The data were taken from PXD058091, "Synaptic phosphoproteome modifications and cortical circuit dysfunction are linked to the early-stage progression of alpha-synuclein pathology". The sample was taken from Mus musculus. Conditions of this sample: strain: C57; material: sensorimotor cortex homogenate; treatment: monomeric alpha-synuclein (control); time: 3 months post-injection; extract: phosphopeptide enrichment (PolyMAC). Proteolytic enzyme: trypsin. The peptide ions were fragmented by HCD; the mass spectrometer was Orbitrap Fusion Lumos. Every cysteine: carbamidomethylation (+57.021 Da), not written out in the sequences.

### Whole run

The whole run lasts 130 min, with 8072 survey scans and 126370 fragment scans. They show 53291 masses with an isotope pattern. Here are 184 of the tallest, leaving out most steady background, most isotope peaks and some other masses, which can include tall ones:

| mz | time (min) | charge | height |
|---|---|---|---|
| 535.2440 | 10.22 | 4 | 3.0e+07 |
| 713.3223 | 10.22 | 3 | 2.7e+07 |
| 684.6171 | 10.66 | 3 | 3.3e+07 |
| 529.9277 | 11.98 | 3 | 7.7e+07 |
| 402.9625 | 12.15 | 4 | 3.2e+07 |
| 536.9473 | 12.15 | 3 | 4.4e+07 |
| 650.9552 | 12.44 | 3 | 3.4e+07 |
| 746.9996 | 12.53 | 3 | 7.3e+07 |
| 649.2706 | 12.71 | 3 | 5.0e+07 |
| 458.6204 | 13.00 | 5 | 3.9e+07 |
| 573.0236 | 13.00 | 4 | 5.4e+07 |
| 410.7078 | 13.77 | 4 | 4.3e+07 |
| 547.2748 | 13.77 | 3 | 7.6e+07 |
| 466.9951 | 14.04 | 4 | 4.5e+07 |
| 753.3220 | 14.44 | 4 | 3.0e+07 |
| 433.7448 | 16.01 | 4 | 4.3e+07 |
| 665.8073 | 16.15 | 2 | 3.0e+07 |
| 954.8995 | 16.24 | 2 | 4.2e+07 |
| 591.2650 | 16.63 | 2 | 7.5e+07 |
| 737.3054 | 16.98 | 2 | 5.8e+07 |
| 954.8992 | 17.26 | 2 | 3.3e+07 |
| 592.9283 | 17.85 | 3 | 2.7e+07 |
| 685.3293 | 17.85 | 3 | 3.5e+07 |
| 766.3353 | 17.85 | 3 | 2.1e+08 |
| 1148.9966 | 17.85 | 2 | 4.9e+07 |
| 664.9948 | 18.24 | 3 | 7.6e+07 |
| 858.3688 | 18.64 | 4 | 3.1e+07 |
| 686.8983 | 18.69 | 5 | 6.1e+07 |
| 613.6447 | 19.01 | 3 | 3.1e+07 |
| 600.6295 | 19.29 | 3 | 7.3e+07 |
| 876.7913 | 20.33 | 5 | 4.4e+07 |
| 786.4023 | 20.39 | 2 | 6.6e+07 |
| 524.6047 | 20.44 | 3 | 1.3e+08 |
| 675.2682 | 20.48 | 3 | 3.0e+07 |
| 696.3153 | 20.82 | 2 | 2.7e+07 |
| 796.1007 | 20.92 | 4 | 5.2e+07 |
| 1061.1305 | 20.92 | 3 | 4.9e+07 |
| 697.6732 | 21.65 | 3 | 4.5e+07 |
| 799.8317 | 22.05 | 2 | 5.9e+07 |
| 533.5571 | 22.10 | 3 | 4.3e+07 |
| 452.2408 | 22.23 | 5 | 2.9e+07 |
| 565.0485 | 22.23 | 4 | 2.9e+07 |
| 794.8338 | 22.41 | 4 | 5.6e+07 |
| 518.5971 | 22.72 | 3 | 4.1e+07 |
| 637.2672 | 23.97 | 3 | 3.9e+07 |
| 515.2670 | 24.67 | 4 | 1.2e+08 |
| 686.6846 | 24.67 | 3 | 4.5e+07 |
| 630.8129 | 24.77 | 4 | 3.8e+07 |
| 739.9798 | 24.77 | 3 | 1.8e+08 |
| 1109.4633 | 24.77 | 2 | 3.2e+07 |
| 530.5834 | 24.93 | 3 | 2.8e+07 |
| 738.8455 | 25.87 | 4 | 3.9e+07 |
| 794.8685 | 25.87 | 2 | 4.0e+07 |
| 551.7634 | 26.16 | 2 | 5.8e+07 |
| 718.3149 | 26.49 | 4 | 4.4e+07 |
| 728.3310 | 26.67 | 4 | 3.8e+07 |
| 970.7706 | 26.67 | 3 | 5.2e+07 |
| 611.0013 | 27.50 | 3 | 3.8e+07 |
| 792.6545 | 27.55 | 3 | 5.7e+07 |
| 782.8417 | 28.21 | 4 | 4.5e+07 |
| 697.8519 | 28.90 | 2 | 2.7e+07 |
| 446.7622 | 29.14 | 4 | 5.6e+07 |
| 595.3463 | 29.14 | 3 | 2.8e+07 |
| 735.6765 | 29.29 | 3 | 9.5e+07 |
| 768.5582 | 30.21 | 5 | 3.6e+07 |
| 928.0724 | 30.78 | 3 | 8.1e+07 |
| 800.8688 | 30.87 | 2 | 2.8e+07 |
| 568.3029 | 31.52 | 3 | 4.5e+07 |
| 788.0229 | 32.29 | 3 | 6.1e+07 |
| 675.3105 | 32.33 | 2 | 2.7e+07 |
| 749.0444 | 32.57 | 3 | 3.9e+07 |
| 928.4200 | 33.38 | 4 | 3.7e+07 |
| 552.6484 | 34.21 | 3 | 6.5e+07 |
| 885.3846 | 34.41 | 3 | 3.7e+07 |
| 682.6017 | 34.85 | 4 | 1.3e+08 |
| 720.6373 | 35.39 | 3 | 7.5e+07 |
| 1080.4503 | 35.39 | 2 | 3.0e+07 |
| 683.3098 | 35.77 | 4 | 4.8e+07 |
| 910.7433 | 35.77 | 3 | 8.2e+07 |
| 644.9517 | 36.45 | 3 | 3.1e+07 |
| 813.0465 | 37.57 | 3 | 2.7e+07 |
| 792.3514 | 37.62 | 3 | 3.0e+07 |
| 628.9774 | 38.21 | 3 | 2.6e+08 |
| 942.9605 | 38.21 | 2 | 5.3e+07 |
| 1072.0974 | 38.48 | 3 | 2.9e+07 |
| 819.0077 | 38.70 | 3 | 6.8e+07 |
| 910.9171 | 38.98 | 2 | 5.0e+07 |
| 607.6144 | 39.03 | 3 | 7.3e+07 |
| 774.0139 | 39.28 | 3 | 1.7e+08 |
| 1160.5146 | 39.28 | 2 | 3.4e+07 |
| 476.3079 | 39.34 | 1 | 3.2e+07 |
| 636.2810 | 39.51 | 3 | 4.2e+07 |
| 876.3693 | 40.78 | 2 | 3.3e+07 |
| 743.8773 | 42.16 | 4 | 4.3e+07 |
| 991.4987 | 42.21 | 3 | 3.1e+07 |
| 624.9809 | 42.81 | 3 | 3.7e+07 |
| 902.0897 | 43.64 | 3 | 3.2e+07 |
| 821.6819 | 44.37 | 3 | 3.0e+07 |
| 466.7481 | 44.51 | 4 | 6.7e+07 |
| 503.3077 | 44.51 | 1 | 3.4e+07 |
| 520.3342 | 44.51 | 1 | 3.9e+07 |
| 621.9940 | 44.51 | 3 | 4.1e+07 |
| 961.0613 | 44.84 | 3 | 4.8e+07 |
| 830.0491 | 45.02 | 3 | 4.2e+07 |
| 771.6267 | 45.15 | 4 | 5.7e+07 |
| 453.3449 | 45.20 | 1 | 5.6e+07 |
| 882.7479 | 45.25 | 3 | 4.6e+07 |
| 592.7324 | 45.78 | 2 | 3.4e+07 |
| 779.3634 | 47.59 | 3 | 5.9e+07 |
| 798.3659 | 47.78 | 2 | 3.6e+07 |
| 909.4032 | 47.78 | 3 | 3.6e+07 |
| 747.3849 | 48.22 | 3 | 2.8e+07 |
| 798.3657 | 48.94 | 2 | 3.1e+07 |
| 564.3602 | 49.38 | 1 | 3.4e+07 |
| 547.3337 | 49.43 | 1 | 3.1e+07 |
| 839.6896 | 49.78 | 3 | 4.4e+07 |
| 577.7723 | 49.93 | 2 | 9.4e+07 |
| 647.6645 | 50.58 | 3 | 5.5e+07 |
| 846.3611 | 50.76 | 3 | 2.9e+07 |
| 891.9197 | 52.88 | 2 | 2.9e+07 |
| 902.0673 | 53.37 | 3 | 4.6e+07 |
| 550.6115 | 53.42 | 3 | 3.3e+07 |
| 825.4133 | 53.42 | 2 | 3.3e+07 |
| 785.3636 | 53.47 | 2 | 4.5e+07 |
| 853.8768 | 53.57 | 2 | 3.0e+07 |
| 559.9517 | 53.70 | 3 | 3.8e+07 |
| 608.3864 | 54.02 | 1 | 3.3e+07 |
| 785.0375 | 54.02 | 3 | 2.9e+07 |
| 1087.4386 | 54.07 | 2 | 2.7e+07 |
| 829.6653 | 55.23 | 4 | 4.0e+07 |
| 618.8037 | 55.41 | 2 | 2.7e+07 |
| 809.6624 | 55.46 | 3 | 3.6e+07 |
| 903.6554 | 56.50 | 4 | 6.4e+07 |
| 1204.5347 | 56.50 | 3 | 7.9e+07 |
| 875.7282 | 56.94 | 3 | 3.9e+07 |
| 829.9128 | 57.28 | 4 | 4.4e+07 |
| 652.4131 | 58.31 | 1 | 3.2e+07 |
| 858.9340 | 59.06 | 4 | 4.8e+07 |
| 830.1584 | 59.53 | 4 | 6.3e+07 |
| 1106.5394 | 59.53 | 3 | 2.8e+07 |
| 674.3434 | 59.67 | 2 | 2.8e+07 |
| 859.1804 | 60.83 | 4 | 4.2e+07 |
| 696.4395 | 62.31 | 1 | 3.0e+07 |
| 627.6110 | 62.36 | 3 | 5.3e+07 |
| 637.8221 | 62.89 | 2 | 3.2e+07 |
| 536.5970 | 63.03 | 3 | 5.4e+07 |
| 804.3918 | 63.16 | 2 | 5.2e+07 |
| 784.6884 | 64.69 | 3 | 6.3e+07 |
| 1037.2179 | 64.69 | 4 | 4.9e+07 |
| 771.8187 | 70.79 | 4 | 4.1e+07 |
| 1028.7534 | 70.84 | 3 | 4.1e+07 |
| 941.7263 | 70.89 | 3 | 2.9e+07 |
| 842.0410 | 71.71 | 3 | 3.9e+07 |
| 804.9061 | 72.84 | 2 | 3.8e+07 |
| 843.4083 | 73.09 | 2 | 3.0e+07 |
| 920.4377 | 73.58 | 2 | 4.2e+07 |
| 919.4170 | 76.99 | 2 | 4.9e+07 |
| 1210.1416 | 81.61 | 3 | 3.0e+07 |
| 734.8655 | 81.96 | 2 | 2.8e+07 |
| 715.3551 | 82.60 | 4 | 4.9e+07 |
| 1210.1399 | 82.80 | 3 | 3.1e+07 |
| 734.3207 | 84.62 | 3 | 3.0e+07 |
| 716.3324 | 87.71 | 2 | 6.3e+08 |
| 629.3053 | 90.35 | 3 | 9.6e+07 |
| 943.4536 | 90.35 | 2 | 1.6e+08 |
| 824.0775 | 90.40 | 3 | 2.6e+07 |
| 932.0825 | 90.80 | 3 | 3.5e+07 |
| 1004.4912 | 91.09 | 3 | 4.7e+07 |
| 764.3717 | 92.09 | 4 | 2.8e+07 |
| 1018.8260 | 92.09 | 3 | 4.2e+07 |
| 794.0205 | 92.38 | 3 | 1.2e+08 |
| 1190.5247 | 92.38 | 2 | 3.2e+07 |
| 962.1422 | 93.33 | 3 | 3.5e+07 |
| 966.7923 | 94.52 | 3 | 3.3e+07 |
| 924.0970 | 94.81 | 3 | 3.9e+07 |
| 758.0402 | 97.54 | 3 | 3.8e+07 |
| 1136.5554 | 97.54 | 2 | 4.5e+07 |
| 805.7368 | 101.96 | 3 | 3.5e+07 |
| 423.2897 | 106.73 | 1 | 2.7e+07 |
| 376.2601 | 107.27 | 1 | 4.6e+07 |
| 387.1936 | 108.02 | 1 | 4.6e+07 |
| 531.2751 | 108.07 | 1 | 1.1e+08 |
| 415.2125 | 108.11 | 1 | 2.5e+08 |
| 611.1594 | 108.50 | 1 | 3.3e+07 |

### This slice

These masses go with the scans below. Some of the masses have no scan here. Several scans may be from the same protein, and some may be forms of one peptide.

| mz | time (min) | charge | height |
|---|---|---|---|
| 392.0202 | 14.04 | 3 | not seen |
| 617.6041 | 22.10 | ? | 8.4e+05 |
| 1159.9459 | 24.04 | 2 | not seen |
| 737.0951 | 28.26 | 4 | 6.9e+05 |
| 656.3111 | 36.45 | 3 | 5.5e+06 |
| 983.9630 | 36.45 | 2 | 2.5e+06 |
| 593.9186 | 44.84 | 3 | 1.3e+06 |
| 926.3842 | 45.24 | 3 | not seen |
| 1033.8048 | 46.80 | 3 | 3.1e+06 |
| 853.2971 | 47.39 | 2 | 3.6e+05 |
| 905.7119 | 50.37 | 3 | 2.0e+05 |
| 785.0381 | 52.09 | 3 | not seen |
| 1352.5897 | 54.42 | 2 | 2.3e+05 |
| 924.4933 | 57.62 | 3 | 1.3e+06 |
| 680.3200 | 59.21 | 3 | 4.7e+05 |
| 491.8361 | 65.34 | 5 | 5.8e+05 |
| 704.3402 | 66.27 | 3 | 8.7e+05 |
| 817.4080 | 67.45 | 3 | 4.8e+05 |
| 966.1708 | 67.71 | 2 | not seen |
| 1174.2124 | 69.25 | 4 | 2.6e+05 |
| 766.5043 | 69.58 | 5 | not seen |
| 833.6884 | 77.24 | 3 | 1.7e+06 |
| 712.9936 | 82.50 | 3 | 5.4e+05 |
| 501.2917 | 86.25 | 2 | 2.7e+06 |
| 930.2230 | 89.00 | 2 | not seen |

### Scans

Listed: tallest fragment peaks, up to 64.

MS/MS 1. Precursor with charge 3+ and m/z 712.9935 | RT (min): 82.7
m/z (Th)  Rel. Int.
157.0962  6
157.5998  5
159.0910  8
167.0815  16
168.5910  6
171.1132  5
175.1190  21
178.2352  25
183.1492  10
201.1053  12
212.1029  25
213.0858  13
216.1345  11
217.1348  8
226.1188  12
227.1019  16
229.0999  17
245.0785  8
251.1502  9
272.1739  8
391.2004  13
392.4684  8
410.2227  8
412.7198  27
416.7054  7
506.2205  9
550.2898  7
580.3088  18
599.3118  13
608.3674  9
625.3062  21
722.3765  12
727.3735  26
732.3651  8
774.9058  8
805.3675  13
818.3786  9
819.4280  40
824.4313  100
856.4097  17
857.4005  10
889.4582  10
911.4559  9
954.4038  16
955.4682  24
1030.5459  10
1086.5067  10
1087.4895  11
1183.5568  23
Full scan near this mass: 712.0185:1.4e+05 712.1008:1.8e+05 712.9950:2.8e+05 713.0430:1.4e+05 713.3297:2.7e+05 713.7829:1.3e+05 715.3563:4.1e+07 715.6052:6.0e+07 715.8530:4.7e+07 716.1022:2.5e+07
Assignment: SKSGS[+79.9663]GLQEPMMPFGASAFK (prob. 40%) / SKS[+79.9663]GSGLQEPMMPFGASAFK (prob. 40%) / S[+79.9663]KSGSGLQEPMMPFGASAFK (prob. 10%)
The site of the modification is ambiguous.
Source protein: Serine/threonine-protein kinase PAK 5 (Pak5, Q8C015)
Interpreted peaks (top candidate): y(6) at 580.3088; y(7) at 727.3735; y(8) at 824.4313; y(8)++ at 412.7198; y(9) at 955.4682; y(10) at 1086.5067; y(11) at 1183.5568; b(2) at 216.1345; b(9) at 954.4038; b(7)-H3PO4 at 599.3118; b(9)-H3PO4 at 856.4097

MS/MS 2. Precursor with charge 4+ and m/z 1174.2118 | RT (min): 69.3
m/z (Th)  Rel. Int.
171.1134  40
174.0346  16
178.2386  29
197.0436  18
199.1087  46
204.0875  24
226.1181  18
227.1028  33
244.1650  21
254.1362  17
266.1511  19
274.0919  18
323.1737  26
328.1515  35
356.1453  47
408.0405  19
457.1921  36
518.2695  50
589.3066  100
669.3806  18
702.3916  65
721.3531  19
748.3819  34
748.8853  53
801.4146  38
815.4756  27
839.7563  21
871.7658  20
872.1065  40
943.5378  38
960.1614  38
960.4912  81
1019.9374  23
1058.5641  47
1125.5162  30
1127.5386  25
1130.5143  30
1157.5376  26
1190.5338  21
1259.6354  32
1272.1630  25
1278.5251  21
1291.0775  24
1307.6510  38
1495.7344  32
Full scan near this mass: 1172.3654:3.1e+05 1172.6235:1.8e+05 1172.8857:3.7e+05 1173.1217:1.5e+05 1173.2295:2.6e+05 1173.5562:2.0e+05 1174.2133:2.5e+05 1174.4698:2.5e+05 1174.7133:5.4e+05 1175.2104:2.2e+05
Assignment: unassigned

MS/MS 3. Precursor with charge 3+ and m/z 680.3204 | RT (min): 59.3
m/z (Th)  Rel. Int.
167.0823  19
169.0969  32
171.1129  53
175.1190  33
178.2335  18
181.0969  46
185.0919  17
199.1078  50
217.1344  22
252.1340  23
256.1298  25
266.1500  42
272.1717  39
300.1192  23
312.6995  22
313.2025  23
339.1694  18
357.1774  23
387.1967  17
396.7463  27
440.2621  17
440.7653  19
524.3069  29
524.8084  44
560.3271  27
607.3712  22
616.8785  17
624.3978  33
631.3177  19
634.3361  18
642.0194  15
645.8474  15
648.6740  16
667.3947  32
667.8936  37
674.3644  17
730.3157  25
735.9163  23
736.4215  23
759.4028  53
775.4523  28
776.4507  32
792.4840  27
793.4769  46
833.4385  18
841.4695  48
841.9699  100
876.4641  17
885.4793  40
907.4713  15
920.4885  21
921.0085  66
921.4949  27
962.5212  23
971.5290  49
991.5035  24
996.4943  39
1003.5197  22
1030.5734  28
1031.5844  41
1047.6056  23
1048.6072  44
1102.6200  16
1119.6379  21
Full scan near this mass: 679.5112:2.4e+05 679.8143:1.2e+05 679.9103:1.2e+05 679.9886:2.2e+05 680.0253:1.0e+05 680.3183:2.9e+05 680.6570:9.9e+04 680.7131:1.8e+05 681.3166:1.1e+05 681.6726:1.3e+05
Assignment: FHALSS[+79.9663]PQSPFPTTPTSR at M+1 (prob. 15%) / FHALSSPQS[+79.9663]PFPTTPTSR at M+1 (prob. 15%) / FHALS[+79.9663]SPQSPFPTTPTSR at M+1 (prob. 5%)
The site of the modification is ambiguous.
Source protein: Signal-induced proliferation-associated 1-like protein 1 (Sipa1l1, Q8C0T5), if the peptide is right
Interpreted peaks (top candidate): y(1) at 175.1190; y(7) at 759.4028; y(9) at 1003.5197; b(13)-H2O++ at 730.3157

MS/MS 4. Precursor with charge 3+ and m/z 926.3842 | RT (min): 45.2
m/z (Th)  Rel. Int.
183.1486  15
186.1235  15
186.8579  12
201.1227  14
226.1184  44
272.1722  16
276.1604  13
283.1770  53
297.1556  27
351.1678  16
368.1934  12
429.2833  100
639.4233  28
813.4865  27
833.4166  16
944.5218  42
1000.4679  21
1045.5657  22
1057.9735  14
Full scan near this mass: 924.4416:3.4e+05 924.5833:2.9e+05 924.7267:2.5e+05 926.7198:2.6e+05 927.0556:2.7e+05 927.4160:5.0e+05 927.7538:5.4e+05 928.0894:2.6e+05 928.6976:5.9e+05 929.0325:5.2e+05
Assignment: LDSS[+79.9663]EMDHSENEDYTMSSPLPGKK (prob. 20%) / LDSSEMDHS[+79.9663]ENEDYTMSSPLPGKK (prob. 20%) / LDS[+79.9663]SEMDHSENEDYTMSSPLPGKK (prob. 20%)
The site of the modification is ambiguous.
Source protein: Sister chromatid cohesion protein PDS5 homolog B (Pds5b, Q4VA53), if the peptide is right
Interpreted peaks (top candidate): y(4) at 429.2833; y(6) at 639.4233; y(8) at 813.4865; y(9) at 944.5218; y(10) at 1045.5657; a(2) at 201.1227; GK internal at 186.1235; PGK internal at 283.1770

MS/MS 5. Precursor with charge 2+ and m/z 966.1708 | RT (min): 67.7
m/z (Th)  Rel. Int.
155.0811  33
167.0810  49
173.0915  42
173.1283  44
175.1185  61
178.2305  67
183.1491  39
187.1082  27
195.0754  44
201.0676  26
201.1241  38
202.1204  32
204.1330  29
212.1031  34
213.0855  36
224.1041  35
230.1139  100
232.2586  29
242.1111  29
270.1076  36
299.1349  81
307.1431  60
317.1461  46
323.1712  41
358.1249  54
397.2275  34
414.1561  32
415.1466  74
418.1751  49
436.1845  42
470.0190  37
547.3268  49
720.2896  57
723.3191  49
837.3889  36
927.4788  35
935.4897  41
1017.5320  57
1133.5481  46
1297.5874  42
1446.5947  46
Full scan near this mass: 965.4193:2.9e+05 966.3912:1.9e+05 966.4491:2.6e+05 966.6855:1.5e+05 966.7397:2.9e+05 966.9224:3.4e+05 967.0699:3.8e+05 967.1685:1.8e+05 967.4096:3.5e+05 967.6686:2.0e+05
Assignment: none found

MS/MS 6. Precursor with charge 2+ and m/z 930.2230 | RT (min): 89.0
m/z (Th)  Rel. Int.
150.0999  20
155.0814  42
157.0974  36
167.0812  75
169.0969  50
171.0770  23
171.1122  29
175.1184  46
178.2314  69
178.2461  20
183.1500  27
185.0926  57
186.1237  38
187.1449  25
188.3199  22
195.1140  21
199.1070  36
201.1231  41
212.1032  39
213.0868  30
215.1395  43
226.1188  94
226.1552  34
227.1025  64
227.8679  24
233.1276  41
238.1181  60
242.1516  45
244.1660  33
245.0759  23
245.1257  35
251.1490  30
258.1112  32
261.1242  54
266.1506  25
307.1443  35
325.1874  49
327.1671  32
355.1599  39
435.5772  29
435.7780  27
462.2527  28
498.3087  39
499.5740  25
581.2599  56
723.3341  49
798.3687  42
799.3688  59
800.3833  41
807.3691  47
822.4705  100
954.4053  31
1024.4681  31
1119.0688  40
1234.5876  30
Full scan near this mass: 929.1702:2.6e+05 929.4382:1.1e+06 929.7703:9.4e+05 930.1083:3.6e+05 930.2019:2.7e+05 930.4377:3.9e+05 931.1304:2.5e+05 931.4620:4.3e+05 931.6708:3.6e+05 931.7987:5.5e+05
Assignment: no peptide assigned

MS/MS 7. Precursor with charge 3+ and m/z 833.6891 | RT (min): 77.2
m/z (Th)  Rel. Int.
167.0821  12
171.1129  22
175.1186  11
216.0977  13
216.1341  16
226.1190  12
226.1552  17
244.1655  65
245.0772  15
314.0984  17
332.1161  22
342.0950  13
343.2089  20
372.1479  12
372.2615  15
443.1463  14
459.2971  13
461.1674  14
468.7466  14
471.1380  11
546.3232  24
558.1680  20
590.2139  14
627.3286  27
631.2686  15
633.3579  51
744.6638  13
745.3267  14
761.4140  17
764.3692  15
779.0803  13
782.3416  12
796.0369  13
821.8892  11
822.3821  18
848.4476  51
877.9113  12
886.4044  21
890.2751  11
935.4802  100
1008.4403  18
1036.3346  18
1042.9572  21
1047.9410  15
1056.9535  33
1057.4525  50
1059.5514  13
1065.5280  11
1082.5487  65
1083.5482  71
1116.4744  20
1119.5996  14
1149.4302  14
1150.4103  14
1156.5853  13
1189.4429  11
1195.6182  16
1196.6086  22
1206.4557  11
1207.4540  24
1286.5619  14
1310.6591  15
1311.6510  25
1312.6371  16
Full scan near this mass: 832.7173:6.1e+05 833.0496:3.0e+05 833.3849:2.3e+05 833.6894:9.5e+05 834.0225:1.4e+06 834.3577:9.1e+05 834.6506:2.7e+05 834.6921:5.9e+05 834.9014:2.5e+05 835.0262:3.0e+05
Assignment: GLFS[+79.9663]DEEDSEDLFSSQSSSKPK (prob. 75%) / GLFSDEEDS[+79.9663]EDLFSSQSSSKPK (prob. 20%)
The site of the modification is ambiguous.
Source protein: WASH complex subunit 2 (Washc2, Q6PGL7)
Interpreted peaks (top candidate): y(2) at 244.1655; y(3) at 372.2615; y(4) at 459.2971; y(5) at 546.3232; y(6) at 633.3579; y(7) at 761.4140; y(8) at 848.4476; y(9) at 935.4802; y(10) at 1082.5487; y(12) at 1310.6591; b(2) at 171.1129; y(2)-H2O at 226.1552; y(10)-NH3 at 1065.5280; b(6)-H3PO4 at 631.2686; y(10) M+1 at 1083.5482

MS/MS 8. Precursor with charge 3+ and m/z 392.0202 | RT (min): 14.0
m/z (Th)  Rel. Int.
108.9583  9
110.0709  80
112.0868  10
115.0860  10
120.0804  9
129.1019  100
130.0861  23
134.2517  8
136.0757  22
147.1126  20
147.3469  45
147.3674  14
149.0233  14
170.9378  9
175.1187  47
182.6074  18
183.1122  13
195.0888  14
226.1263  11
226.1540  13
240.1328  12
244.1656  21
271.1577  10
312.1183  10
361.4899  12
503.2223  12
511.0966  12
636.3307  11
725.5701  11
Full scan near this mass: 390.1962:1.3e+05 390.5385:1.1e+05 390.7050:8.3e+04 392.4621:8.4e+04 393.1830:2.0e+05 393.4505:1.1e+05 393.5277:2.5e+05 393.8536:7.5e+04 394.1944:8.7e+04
Assignment: no confident match

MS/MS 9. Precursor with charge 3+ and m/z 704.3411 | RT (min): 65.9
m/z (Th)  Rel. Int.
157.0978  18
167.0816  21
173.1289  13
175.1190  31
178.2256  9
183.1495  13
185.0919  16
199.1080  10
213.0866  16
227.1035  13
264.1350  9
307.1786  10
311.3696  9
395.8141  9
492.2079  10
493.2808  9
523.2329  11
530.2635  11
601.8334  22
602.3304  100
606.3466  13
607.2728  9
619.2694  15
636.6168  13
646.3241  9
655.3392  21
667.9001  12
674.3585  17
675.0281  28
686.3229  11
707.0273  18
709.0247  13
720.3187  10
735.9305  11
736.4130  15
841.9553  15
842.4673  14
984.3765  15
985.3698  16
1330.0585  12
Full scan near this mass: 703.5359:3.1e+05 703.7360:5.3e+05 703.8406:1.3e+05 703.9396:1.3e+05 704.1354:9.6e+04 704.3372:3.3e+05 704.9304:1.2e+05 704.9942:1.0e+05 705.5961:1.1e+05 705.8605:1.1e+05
Assignment: no confident match

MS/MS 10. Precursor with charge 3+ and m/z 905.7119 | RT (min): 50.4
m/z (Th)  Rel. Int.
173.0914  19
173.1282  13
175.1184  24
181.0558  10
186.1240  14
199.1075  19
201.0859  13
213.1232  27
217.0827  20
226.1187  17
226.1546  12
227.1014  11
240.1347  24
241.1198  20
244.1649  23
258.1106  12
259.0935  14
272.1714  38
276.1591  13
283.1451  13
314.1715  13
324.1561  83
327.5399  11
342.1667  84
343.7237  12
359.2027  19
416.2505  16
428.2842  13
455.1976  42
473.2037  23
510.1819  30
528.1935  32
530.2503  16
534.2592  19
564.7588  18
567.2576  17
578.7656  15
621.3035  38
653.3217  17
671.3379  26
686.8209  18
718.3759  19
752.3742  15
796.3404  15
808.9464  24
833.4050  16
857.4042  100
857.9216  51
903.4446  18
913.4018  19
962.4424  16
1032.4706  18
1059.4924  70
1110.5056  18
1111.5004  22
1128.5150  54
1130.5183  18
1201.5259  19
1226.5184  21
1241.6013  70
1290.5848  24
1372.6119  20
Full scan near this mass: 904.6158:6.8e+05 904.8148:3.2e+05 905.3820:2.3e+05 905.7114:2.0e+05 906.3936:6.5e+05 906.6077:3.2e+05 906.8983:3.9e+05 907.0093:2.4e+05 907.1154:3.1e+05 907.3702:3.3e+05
Assignment: [-17.0265]-QAEDTISNASSQLSS[+79.9663]PPTS[+79.9663]PQSSPR (prob. 30%) / [-17.0265]-QAEDTISNASSQLS[+79.9663]SPPTS[+79.9663]PQSSPR (prob. 20%) / [-17.0265]-QAEDTISNASSQLS[+79.9663]S[+79.9663]PPTSPQSSPR (prob. 5%) / [-17.0265]-QAEDTISNASSQLSS[+79.9663]PPT[+79.9663]SPQSSPR (prob. 5%)
The site of the modification is ambiguous.
Source protein: Rap guanine nucleotide exchange factor 2 (Rapgef2, Q8CHG7), if the peptide is right
Interpreted peaks (top candidate): y(1) at 175.1184; y(2) at 272.1714; y(3) at 359.2027; y(6) at 671.3379; y(10)++ at 567.2576; b(5) at 528.1935; b(5)-H2O at 510.1819

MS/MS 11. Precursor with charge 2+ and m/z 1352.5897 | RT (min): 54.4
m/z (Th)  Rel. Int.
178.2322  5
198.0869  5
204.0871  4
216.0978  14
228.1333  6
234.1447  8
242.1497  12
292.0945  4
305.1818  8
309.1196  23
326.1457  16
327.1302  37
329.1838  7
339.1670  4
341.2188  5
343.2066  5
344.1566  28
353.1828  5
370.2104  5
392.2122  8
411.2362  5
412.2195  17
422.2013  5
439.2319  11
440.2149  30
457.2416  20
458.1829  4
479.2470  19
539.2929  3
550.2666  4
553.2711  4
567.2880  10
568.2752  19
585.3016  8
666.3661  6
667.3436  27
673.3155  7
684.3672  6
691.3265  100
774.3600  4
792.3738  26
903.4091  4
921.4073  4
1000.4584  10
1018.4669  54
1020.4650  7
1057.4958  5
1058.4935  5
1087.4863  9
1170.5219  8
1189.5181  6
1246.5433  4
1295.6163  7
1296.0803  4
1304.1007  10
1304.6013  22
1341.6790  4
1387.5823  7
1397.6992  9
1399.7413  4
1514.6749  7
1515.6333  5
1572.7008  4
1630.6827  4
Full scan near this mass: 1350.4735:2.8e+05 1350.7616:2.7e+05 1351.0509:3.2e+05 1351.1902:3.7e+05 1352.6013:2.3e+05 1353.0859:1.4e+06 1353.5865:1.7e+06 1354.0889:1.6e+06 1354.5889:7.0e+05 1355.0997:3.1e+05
Assignment: [-17.0265]-QSQIQVFEDGADTTS[+79.9663]LETPDSSASK (prob. 40%) / [-17.0265]-QSQIQVFEDGADT[+79.9663]TSLETPDSSASK (prob. 25%) / [-17.0265]-QSQIQVFEDGADTT[+79.9663]SLETPDSSASK (prob. 25%)
The site of the modification is ambiguous.
Source protein: Dynactin subunit 1 (Dctn1, Q6NZM3)
Interpreted peaks (top candidate): y(2) at 234.1447; y(3) at 305.1818; y(4) at 392.2122; y(5) at 479.2470; y(7) at 691.3265; y(8) at 792.3738; y(22)++ at 1189.5181; b(3) at 327.1302; b(4) at 440.2149; b(5) at 568.2752; b(6) at 667.3436; y(7)-H2O at 673.3155; y(8)-H2O at 774.3600; y(9)-H2O at 903.4091; b(3)-H2O at 309.1196; b(4)-H2O at 422.2013; b(5)-H2O at 550.2666; a(4) at 412.2195; SQ-H2O internal at 198.0869; SQ internal at 216.0978; QV internal at 228.1333; QI internal at 242.1497; SQI internal at 329.1838; IQV internal at 341.2188; QIQ internal at 370.2104; SQIQ internal at 457.2416

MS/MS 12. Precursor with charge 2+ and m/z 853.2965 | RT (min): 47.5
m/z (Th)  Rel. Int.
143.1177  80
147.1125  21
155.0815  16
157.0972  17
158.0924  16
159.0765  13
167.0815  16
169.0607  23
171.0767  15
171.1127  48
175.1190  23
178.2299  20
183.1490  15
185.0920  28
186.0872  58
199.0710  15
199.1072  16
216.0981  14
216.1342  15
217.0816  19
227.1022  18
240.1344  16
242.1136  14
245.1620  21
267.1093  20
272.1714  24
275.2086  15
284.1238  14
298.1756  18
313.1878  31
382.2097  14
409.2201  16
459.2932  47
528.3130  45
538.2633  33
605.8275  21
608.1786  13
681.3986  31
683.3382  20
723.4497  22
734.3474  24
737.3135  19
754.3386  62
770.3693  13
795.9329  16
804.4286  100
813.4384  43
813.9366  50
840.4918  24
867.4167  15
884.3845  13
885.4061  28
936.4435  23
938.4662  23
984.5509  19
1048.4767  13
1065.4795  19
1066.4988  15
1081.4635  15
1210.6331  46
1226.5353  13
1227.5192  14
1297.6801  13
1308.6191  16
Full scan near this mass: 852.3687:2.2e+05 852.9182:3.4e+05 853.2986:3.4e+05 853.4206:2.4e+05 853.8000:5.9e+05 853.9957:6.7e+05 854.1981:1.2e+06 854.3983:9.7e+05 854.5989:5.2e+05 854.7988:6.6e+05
Assignment: QSS[+79.9663]CES[+79.9663]ITDEFSR (prob. 95%)
Source protein: A-kinase anchor protein SPHKAP (Sphkap, Q6NSW3)
Interpreted peaks: y(1) at 175.1190; y(3) at 409.2201; y(4) at 538.2633; y(6) at 754.3386; y(7) at 867.4167; b(2) at 216.0981; y(1)-NH3 at 158.0924; y(6)-NH3 at 737.3135; y(8)-H3PO4 at 936.4435; y(9)-H3PO4 at 1065.4795; b(2)-NH3 at 199.0710

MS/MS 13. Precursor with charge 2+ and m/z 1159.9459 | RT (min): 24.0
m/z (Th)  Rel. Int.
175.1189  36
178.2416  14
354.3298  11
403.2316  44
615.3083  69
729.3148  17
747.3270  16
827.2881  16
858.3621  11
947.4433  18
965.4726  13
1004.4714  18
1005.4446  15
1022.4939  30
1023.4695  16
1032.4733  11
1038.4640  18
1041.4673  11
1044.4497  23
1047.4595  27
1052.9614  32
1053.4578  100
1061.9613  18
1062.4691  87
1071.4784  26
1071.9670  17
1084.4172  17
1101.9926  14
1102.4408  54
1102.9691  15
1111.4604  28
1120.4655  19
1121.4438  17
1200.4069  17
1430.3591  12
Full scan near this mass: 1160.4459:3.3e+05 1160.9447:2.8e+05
Assignment: TEARS[+79.9663]SDEENGPPSS[+79.9663]PDLDR (prob. 45%) / TEARSS[+79.9663]DEENGPPSS[+79.9663]PDLDR (prob. 20%) / T[+79.9663]EARSSDEENGPPSS[+79.9663]PDLDR (prob. 20%)
The site of the modification is ambiguous.
Source protein: Proline-rich AKT1 substrate 1 (Akt1s1, Q9D1F4)
Interpreted peaks (top candidate): y(1) at 175.1189; y(3) at 403.2316; y(5) at 615.3083; y(10) at 1120.4655; b(7) at 827.2881; y(9)-H3PO4 at 965.4726; y(10)-H3PO4 at 1022.4939; b(7)-H3PO4 at 729.3148; b(8)-H3PO4 at 858.3621

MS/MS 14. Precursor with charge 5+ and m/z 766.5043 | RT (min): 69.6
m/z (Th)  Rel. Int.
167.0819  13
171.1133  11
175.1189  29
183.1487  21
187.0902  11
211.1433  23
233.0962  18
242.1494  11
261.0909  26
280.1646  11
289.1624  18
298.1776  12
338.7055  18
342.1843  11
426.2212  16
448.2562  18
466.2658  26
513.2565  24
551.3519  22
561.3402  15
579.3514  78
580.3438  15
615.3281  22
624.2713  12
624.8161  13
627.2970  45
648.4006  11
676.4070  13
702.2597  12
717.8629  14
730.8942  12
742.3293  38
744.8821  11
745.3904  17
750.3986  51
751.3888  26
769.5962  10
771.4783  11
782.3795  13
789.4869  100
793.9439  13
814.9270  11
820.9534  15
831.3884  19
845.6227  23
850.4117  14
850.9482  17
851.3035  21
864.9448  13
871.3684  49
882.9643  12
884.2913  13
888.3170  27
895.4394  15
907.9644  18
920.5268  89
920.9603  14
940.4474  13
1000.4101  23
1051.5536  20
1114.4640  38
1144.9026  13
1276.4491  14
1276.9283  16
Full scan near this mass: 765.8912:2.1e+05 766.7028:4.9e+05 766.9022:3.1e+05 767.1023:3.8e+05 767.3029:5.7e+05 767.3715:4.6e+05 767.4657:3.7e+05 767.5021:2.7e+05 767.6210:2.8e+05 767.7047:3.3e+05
Assignment: LPAPSLPLMMEGNGN[+0.9840]GHEHCS[+79.9663]DCENEEDNSHNR (prob. 40%) / LPAPSLPLMMEGN[+0.9840]GNGHEHCS[+79.9663]DCENEEDNSHNR (prob. 35%) / LPAPSLPLMMEGNGNGHEHCS[+79.9663]DCENEEDNSHNR at M+1 (prob. 10%)
The extra dalton could be deamidation or an isotope peak.
Source protein: Glycylpeptide N-tetradecanoyltransferase 1 (Nmt1, O70310)
Interpreted peaks (top candidate): y(1) at 175.1189; y(2) at 289.1624; y(3) at 426.2212; y(4) at 513.2565; y(5) at 627.2970; y(6) at 742.3293; y(7) at 871.3684; y(8) at 1000.4101; y(9) at 1114.4640; y(11)++ at 702.2597; b(2) at 211.1433; b(5) at 466.2658; b(6) at 579.3514; b(7) at 676.4070; b(8) at 789.4869; b(9) at 920.5268; b(10) at 1051.5536; b(5)-H2O at 448.2562; b(6)-H2O at 561.3402; b(8)-H2O at 771.4783; b(17)-H2O++ at 850.4117; a(2) at 183.1487; a(6) at 551.3519; ME-CO internal at 233.0962; ME internal at 261.0909; PSL-H2O internal at 280.1646; PSL internal at 298.1776; PLM internal at 342.1843

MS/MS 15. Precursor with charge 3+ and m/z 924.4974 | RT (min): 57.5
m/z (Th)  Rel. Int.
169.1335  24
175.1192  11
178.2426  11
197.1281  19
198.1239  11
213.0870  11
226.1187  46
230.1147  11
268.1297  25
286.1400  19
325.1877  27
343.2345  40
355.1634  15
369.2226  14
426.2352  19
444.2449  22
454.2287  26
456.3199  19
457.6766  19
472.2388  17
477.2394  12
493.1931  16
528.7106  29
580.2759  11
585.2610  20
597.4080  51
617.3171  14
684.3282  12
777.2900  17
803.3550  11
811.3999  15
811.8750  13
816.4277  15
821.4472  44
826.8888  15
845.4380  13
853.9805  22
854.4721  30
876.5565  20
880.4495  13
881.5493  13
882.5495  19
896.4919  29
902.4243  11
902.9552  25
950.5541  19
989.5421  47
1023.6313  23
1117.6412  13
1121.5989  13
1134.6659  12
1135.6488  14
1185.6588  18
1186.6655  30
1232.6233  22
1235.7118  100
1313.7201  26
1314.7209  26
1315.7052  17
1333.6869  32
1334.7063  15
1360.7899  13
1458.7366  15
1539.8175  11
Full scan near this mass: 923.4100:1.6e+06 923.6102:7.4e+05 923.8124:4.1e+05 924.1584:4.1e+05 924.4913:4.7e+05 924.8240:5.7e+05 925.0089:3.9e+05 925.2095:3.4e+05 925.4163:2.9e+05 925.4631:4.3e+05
Assignment: KLLEHAEPAPVQPQPSS[+79.9663]PQTVLPVK at M+1 (prob. 60%) / KLLEHAEPAPVQPQ[+0.9840]PSS[+79.9663]PQTVLPVK (prob. 20%) / KLLEHAEPAPVQPQPS[+79.9663]SPQTVLPVK at M+1 (prob. 5%)
Source protein: Ubiquitin-protein ligase E3B (Ube3b, Q9ES34)
Interpreted peaks (top candidate): y(3) at 343.2345; y(4) at 456.3199; y(8) at 881.5493; y(11) at 1232.6233; b(7) at 821.4472; b(9) at 989.5421; b(11) at 1185.6588; b(12) at 1313.7201; y(9)-H3PO4 at 950.5541; y(11)-H3PO4 at 1134.6659; b(3)-H2O++ at 169.1335; PVQ internal at 325.1877; PQTV internal at 426.2352; y(8) M+1 at 882.5495; b(11) M+1 at 1186.6655; b(12) M+1 at 1314.7209

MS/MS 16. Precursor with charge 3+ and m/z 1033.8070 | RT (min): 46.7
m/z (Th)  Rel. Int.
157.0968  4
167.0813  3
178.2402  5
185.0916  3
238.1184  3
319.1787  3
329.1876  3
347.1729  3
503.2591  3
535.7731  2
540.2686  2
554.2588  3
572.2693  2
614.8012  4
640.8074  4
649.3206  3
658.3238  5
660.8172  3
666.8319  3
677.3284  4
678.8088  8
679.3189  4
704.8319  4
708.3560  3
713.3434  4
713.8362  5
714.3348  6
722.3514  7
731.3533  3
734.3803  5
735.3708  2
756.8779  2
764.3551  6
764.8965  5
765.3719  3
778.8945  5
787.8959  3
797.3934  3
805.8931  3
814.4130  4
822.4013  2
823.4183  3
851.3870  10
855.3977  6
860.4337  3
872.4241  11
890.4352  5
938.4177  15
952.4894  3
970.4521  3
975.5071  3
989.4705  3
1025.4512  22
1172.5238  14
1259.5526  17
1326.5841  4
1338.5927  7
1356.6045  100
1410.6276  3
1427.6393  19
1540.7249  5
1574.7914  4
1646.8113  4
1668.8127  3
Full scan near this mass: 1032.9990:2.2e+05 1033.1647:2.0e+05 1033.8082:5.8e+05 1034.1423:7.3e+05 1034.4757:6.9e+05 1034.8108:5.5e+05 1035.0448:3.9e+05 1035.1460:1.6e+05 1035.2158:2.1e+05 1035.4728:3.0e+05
Assignment: S[+79.9663]SPKEELHPTASSQLAPSFSSSSSSSSGPR (prob. 45%) / SS[+79.9663]PKEELHPTASSQLAPSFSSSSSSSSGPR (prob. 35%)
The site of the modification is ambiguous.
Source protein: Signal-induced proliferation-associated 1-like protein 1 (Sipa1l1, Q8C0T5), if the peptide is right
Interpreted peaks (top candidate): y(5) at 503.2591; y(7) at 677.3284; y(8) at 764.3551; y(9) at 851.3870; y(10) at 938.4177; y(11) at 1025.4512; y(12) at 1172.5238; y(13) at 1259.5526; y(14) at 1356.6045; y(14)++ at 678.8088; y(15) at 1427.6393; y(16) at 1540.7249; y(14)-H2O at 1338.5927; y(15)-NH3 at 1410.6276; b(8)-H3PO4 at 890.4352; b(12)-H2O at 1326.5841; b(14)-H3PO4++ at 731.3533; b(15)-H3PO4 at 1574.7914; b(15)-H3PO4++ at 787.8959; b(16)-H3PO4++ at 823.4183; SP-CO internal at 157.0968; SP-H2O internal at 167.0813; SP internal at 185.0916; PTASSQ internal at 572.2693; PKEELH internal at 734.3803

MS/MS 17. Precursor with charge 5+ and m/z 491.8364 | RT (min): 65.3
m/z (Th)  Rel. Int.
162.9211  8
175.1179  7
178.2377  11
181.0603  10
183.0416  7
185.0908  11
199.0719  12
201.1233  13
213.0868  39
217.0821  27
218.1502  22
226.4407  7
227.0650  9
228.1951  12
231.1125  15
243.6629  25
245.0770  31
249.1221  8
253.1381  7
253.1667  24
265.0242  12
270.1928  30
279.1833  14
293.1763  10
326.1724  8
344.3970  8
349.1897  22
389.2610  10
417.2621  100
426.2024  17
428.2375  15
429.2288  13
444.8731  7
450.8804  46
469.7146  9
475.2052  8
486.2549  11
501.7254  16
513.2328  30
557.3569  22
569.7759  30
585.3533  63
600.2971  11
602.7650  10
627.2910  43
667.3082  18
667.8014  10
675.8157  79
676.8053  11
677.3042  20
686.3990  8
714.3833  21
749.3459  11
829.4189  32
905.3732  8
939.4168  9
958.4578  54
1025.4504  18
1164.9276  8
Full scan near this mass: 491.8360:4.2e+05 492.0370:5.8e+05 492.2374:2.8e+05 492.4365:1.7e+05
Assignment: LRFPAEDEFPDLSSHNNHMAK (prob. 99%)
Source protein: Creatine kinase B-type (Ckb, Q04447)
Interpreted peaks: y(2) at 218.1502; y(3) at 349.1897; y(4) at 486.2549; y(5) at 600.2971; y(7)++ at 426.2024; y(8)++ at 469.7146; y(9) at 1025.4504; y(9)++ at 513.2328; y(10)++ at 569.7759; y(11)++ at 627.2910; y(12)++ at 675.8157; y(12)+++ at 450.8804; y(13)++ at 749.3459; b(2) at 270.1928; b(3) at 417.2621; b(5) at 585.3533; b(5)++ at 293.1763; b(6) at 714.3833; b(7) at 829.4189; b(8) at 958.4578; y(2)-NH3 at 201.1233; y(12)-NH3++ at 667.3082; b(2)-NH3 at 253.1667; a(3) at 389.2610; a(5) at 557.3569; a(6) at 686.3990; PD-CO internal at 185.0908; PD internal at 213.0868; ED-CO internal at 217.0821; ED-H2O internal at 227.0650; ED internal at 245.0770; PDL internal at 326.1724

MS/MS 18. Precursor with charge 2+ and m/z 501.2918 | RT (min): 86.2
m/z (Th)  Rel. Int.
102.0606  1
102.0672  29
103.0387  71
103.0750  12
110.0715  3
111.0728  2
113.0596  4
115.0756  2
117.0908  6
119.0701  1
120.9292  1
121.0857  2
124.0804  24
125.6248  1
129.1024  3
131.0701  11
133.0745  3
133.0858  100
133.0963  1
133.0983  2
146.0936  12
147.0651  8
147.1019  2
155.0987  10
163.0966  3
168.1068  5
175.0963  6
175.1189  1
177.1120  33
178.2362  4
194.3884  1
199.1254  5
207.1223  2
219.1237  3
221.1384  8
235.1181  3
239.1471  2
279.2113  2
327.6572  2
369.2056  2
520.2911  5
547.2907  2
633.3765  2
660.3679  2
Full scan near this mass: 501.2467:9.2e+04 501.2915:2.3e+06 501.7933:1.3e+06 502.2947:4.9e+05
Assignment: not identified

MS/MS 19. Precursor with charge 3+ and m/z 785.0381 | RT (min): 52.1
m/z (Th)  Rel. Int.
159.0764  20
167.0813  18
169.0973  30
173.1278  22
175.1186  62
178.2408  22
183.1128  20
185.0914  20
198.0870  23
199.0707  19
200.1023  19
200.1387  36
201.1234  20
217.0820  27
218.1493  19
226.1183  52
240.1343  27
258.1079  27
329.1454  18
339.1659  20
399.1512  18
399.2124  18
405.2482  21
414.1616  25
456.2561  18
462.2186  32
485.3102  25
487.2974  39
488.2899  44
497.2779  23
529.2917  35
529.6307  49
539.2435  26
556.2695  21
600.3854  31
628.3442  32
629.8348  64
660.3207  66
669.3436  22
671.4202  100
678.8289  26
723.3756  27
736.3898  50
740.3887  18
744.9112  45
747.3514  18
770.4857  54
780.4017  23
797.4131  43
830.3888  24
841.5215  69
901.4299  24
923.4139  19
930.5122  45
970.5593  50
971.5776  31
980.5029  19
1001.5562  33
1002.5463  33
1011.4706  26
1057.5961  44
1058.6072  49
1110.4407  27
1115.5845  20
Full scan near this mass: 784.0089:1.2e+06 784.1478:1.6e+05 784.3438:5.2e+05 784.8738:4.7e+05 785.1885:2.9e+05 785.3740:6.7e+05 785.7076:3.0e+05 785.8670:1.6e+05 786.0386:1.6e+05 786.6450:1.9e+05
Assignment: QVQEAIAGISSAAQAT[+79.9663]SPTDEAK (prob. 65%) / QVQEAIAGISSAAQATS[+79.9663]PTDEAK (prob. 25%)
The site of the modification is ambiguous.
Source protein: Catenin alpha-2 (Ctnna2, Q61301)
Interpreted peaks (top candidate): y(2) at 218.1493; y(4) at 462.2186; y(6) at 660.3207; y(7) at 747.3514; b(5) at 556.2695; b(7) at 740.3887; b(8) at 797.4131; y(2)-NH3 at 201.1234; y(8)-H3PO4 at 830.3888; y(9)-H3PO4 at 901.4299; y(10)-NH3 at 1110.4407; b(3)-NH3 at 339.1659; b(5)-NH3 at 539.2435; b(7)-NH3 at 723.3756; b(10)-NH3 at 980.5029; a(2) at 200.1387; QEA internal at 329.1454

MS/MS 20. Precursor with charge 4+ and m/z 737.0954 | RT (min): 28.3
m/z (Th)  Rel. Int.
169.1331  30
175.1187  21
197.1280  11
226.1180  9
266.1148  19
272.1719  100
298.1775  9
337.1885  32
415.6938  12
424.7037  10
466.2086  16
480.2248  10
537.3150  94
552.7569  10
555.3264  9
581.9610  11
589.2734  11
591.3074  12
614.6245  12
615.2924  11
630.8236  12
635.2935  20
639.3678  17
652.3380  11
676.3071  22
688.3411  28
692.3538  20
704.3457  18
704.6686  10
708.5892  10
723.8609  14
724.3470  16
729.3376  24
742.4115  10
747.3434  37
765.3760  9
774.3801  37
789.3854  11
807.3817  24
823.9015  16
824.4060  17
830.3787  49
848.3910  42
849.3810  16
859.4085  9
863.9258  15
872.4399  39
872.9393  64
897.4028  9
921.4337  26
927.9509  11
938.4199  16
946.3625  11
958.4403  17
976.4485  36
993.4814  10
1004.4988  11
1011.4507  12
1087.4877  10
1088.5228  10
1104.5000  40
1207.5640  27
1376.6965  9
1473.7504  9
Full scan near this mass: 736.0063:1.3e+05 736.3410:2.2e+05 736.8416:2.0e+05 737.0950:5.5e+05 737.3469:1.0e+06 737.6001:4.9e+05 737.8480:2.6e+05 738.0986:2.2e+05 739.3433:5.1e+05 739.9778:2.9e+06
Assignment: [-17.0265]-QGPVSHSATQQPVTADKQQSHDPVS[+79.9663]PR (prob. 99%)
Source protein: WW domain-containing adapter protein with coiled-coil (Wac, Q924H7)
Interpreted peaks: y(1) at 175.1187; y(2) at 272.1719; y(5) at 635.2935; y(16)++ at 921.4337; y(16)+++ at 614.6245; b(3) at 266.1148; b(6) at 589.2734; b(7) at 676.3071; b(8) at 747.3434; b(9) at 848.3910; b(9)++ at 424.7037; b(10) at 976.4485; b(11) at 1104.5000; b(11)++ at 552.7569; y(5)-H3PO4 at 537.3150; y(6)-H3PO4 at 652.3380; y(9)-H3PO4 at 1004.4988; y(11)-H3PO4++ at 630.8236; y(12)-H3PO4++ at 688.3411; y(13)-H3PO4++ at 723.8609; y(14)-H3PO4++ at 774.3801; y(16)-H3PO4++ at 872.4399; b(8)-H2O at 729.3376; b(9)-H2O at 830.3787; b(9)-H2O++ at 415.6938; b(10)-H2O at 958.4403; b(11)-NH3 at 1087.4877; PV-CO internal at 169.1331; PV internal at 197.1280; QP internal at 226.1180; PVT internal at 298.1775; y(16)-H3PO4++ M+1 at 872.9393

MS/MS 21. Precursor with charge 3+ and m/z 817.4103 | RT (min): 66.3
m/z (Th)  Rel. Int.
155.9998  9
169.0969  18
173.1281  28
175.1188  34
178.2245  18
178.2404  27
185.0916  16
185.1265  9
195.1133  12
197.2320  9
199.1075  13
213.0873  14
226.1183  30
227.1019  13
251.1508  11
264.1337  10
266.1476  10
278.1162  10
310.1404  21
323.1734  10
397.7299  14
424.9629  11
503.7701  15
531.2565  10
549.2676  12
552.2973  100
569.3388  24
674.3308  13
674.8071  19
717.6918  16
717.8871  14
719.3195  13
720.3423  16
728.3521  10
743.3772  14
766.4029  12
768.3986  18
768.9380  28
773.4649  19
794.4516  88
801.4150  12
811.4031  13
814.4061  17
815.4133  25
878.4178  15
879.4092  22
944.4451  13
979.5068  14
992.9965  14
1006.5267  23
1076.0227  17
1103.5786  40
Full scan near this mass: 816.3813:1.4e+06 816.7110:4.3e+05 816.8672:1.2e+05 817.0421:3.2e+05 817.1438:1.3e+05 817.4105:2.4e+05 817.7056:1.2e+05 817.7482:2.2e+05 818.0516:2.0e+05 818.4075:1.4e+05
Assignment: GAPAPSPPTS[+79.9663]PPPLPPDPQPSPLR (prob. 45%) / GAPAPS[+79.9663]PPTSPPPLPPDPQPSPLR (prob. 35%) / GAPAPSPPT[+79.9663]SPPPLPPDPQPSPLR (prob. 5%)
The site of the modification is ambiguous.
Source protein: IQ motif and SEC7 domain-containing protein 3 (Iqsec3, Q3TES0)
Interpreted peaks (top candidate): y(1) at 175.1188; y(5) at 569.3388; y(7) at 794.4516; y(7)++ at 397.7299; y(9) at 1006.5267; y(9)++ at 503.7701; y(10) at 1103.5786; y(10)++ at 552.2973; b(3) at 226.1183; p-H2O+++ at 811.4031; PAP internal at 266.1476; PPD internal at 310.1404; PQP internal at 323.1734

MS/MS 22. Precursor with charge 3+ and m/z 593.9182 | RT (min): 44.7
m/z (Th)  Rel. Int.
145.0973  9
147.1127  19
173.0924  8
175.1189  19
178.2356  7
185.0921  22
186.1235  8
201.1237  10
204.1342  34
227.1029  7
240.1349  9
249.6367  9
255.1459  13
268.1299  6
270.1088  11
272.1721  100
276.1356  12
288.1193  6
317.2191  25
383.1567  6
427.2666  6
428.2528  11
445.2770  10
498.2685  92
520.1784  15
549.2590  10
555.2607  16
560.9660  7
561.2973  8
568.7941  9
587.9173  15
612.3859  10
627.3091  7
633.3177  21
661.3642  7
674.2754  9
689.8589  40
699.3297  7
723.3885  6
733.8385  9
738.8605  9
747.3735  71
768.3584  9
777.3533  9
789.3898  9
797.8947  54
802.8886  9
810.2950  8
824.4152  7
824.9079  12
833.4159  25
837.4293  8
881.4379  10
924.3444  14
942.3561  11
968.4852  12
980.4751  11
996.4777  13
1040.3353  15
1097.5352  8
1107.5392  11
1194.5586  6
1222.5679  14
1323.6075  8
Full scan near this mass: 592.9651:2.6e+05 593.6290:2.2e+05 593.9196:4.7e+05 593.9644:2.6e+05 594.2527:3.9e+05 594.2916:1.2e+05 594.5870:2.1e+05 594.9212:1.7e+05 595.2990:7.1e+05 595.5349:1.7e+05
Assignment: QSS[+79.9663]SSRDDNMFQIGK (prob. 80%) / QS[+79.9663]SSSRDDNMFQIGK (prob. 10%) / QSSS[+79.9663]SRDDNMFQIGK (prob. 5%)
The site of the modification is ambiguous.
Source protein: Activated RNA polymerase II transcriptional coactivator p15 (Sub1, P11031)
Interpreted peaks (top candidate): y(1) at 147.1127; y(2) at 204.1342; y(3) at 317.2191; y(4) at 445.2770; y(6) at 723.3885; y(7) at 837.4293; y(12)++ at 699.3297; y(2)-H2O at 186.1235; y(4)-H2O at 427.2666; y(4)-NH3 at 428.2528; y(13)-H3PO4++ at 733.8385; y(14)-H3PO4++ at 777.3533; b(9)-NH3 at 1040.3353; b(9)-H2O++ at 520.1784; p-H2O+++ at 587.9173

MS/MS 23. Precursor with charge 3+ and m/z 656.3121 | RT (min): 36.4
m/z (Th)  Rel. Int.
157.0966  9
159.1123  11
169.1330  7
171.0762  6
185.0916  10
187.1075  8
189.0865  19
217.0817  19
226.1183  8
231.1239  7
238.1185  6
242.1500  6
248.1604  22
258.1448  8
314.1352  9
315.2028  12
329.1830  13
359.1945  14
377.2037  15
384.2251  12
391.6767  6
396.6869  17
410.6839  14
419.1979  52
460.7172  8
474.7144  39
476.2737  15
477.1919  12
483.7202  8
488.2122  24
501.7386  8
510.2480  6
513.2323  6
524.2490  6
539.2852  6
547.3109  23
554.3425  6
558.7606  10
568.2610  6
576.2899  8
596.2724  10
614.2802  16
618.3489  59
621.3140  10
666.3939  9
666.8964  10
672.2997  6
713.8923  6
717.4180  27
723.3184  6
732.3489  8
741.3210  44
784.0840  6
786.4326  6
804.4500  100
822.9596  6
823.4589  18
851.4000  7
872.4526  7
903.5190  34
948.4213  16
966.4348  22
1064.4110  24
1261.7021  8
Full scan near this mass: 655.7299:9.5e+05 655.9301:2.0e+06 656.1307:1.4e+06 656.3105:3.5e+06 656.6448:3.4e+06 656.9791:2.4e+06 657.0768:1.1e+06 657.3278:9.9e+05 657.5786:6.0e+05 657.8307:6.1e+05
Assignment: SEDRPSS[+79.9663]PQVSVAAVETK (prob. 98%)
Source protein: TP53-binding protein 1 (Tp53bp1, P70399)
Interpreted peaks: y(2) at 248.1604; y(3) at 377.2037; y(4) at 476.2737; y(5) at 547.3109; y(6) at 618.3489; y(7) at 717.4180; y(8) at 804.4500; y(9) at 903.5190; b(2) at 217.0817; b(4) at 488.2122; b(6) at 672.2997; b(9) at 1064.4110; y(3)-H2O at 359.1945; y(8)-H2O at 786.4326; b(7)-H3PO4 at 741.3210; b(9)-H3PO4 at 966.4348; b(9)-H3PO4++ at 483.7202; a(2) at 189.0865; PS-CO internal at 157.0966; VS-CO internal at 159.1123; PS internal at 185.0916; VS internal at 187.1075; PQ internal at 226.1183; VAA internal at 242.1500; SVA internal at 258.1448; SVAA internal at 329.1830

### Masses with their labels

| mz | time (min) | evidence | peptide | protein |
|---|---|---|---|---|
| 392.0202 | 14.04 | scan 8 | unlabelled | - |
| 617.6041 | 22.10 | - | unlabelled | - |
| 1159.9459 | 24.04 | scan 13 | TEARS[+79.9663]SDEENGPPSS[+79.9663]PDLDR (site uncertain) | Akt1s1 |
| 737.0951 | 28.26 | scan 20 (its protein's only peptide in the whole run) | [-17.0265]-QGPVSHSATQQPVTADKQQSHDPVS[+79.9663]PR | Wac (rests on one peptide) |
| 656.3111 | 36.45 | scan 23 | SEDRPSS[+79.9663]PQVSVAAVETK | Tp53bp1 |
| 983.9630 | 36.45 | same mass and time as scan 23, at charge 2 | SEDRPSS[+79.9663]PQVSVAAVETK | Tp53bp1 |
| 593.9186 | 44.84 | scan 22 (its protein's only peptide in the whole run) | QSS[+79.9663]SSRDDNMFQIGK (site uncertain) | Sub1 (rests on one peptide) |
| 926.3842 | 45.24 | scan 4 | LDSS[+79.9663]EMDHSENEDYTMSSPLPGKK (only a guess) | Pds5b, if the peptide is right |
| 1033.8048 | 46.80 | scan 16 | S[+79.9663]SPKEELHPTASSQLAPSFSSSSSSSSGPR (only a guess) | Sipa1l1, if the peptide is right |
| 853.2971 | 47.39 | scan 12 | QSS[+79.9663]CES[+79.9663]ITDEFSR | Sphkap |
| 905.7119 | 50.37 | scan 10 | [-17.0265]-QAEDTISNASSQLSS[+79.9663]PPTS[+79.9663]PQSSPR (only a guess) | Rapgef2, if the peptide is right |
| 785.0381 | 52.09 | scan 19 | QVQEAIAGISSAAQAT[+79.9663]SPTDEAK (site uncertain) | Ctnna2 |
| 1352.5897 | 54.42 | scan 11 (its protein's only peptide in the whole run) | [-17.0265]-QSQIQVFEDGADTTS[+79.9663]LETPDSSASK (site uncertain) | Dctn1 (rests on one peptide) |
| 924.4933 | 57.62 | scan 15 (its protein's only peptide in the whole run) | KLLEHAEPAPVQPQPSS[+79.9663]PQTVLPVK at M+1 (modification uncertain) | Ube3b (rests on one peptide) |
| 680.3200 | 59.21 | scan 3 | FHALSS[+79.9663]PQSPFPTTPTSR at M+1 (only a guess) | Sipa1l1, if the peptide is right |
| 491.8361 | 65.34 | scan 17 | LRFPAEDEFPDLSSHNNHMAK | Ckb |
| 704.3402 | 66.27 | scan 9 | unlabelled | - |
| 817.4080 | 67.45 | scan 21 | GAPAPSPPTS[+79.9663]PPPLPPDPQPSPLR (site uncertain) | Iqsec3 |
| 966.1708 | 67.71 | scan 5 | unlabelled | - |
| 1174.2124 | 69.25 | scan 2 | unlabelled | - |
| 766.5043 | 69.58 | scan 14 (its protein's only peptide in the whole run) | LPAPSLPLMMEGNGN[+0.9840]GHEHCS[+79.9663]DCENEEDNSHNR (uncertain) | Nmt1 (rests on one peptide) |
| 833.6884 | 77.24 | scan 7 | GLFS[+79.9663]DEEDSEDLFSSQSSSKPK (site uncertain) | Washc2 |
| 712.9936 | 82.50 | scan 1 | SKSGS[+79.9663]GLQEPMMPFGASAFK (site uncertain) | Pak5 |
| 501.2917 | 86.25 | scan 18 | unlabelled | - |
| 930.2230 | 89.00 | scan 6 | unlabelled | - |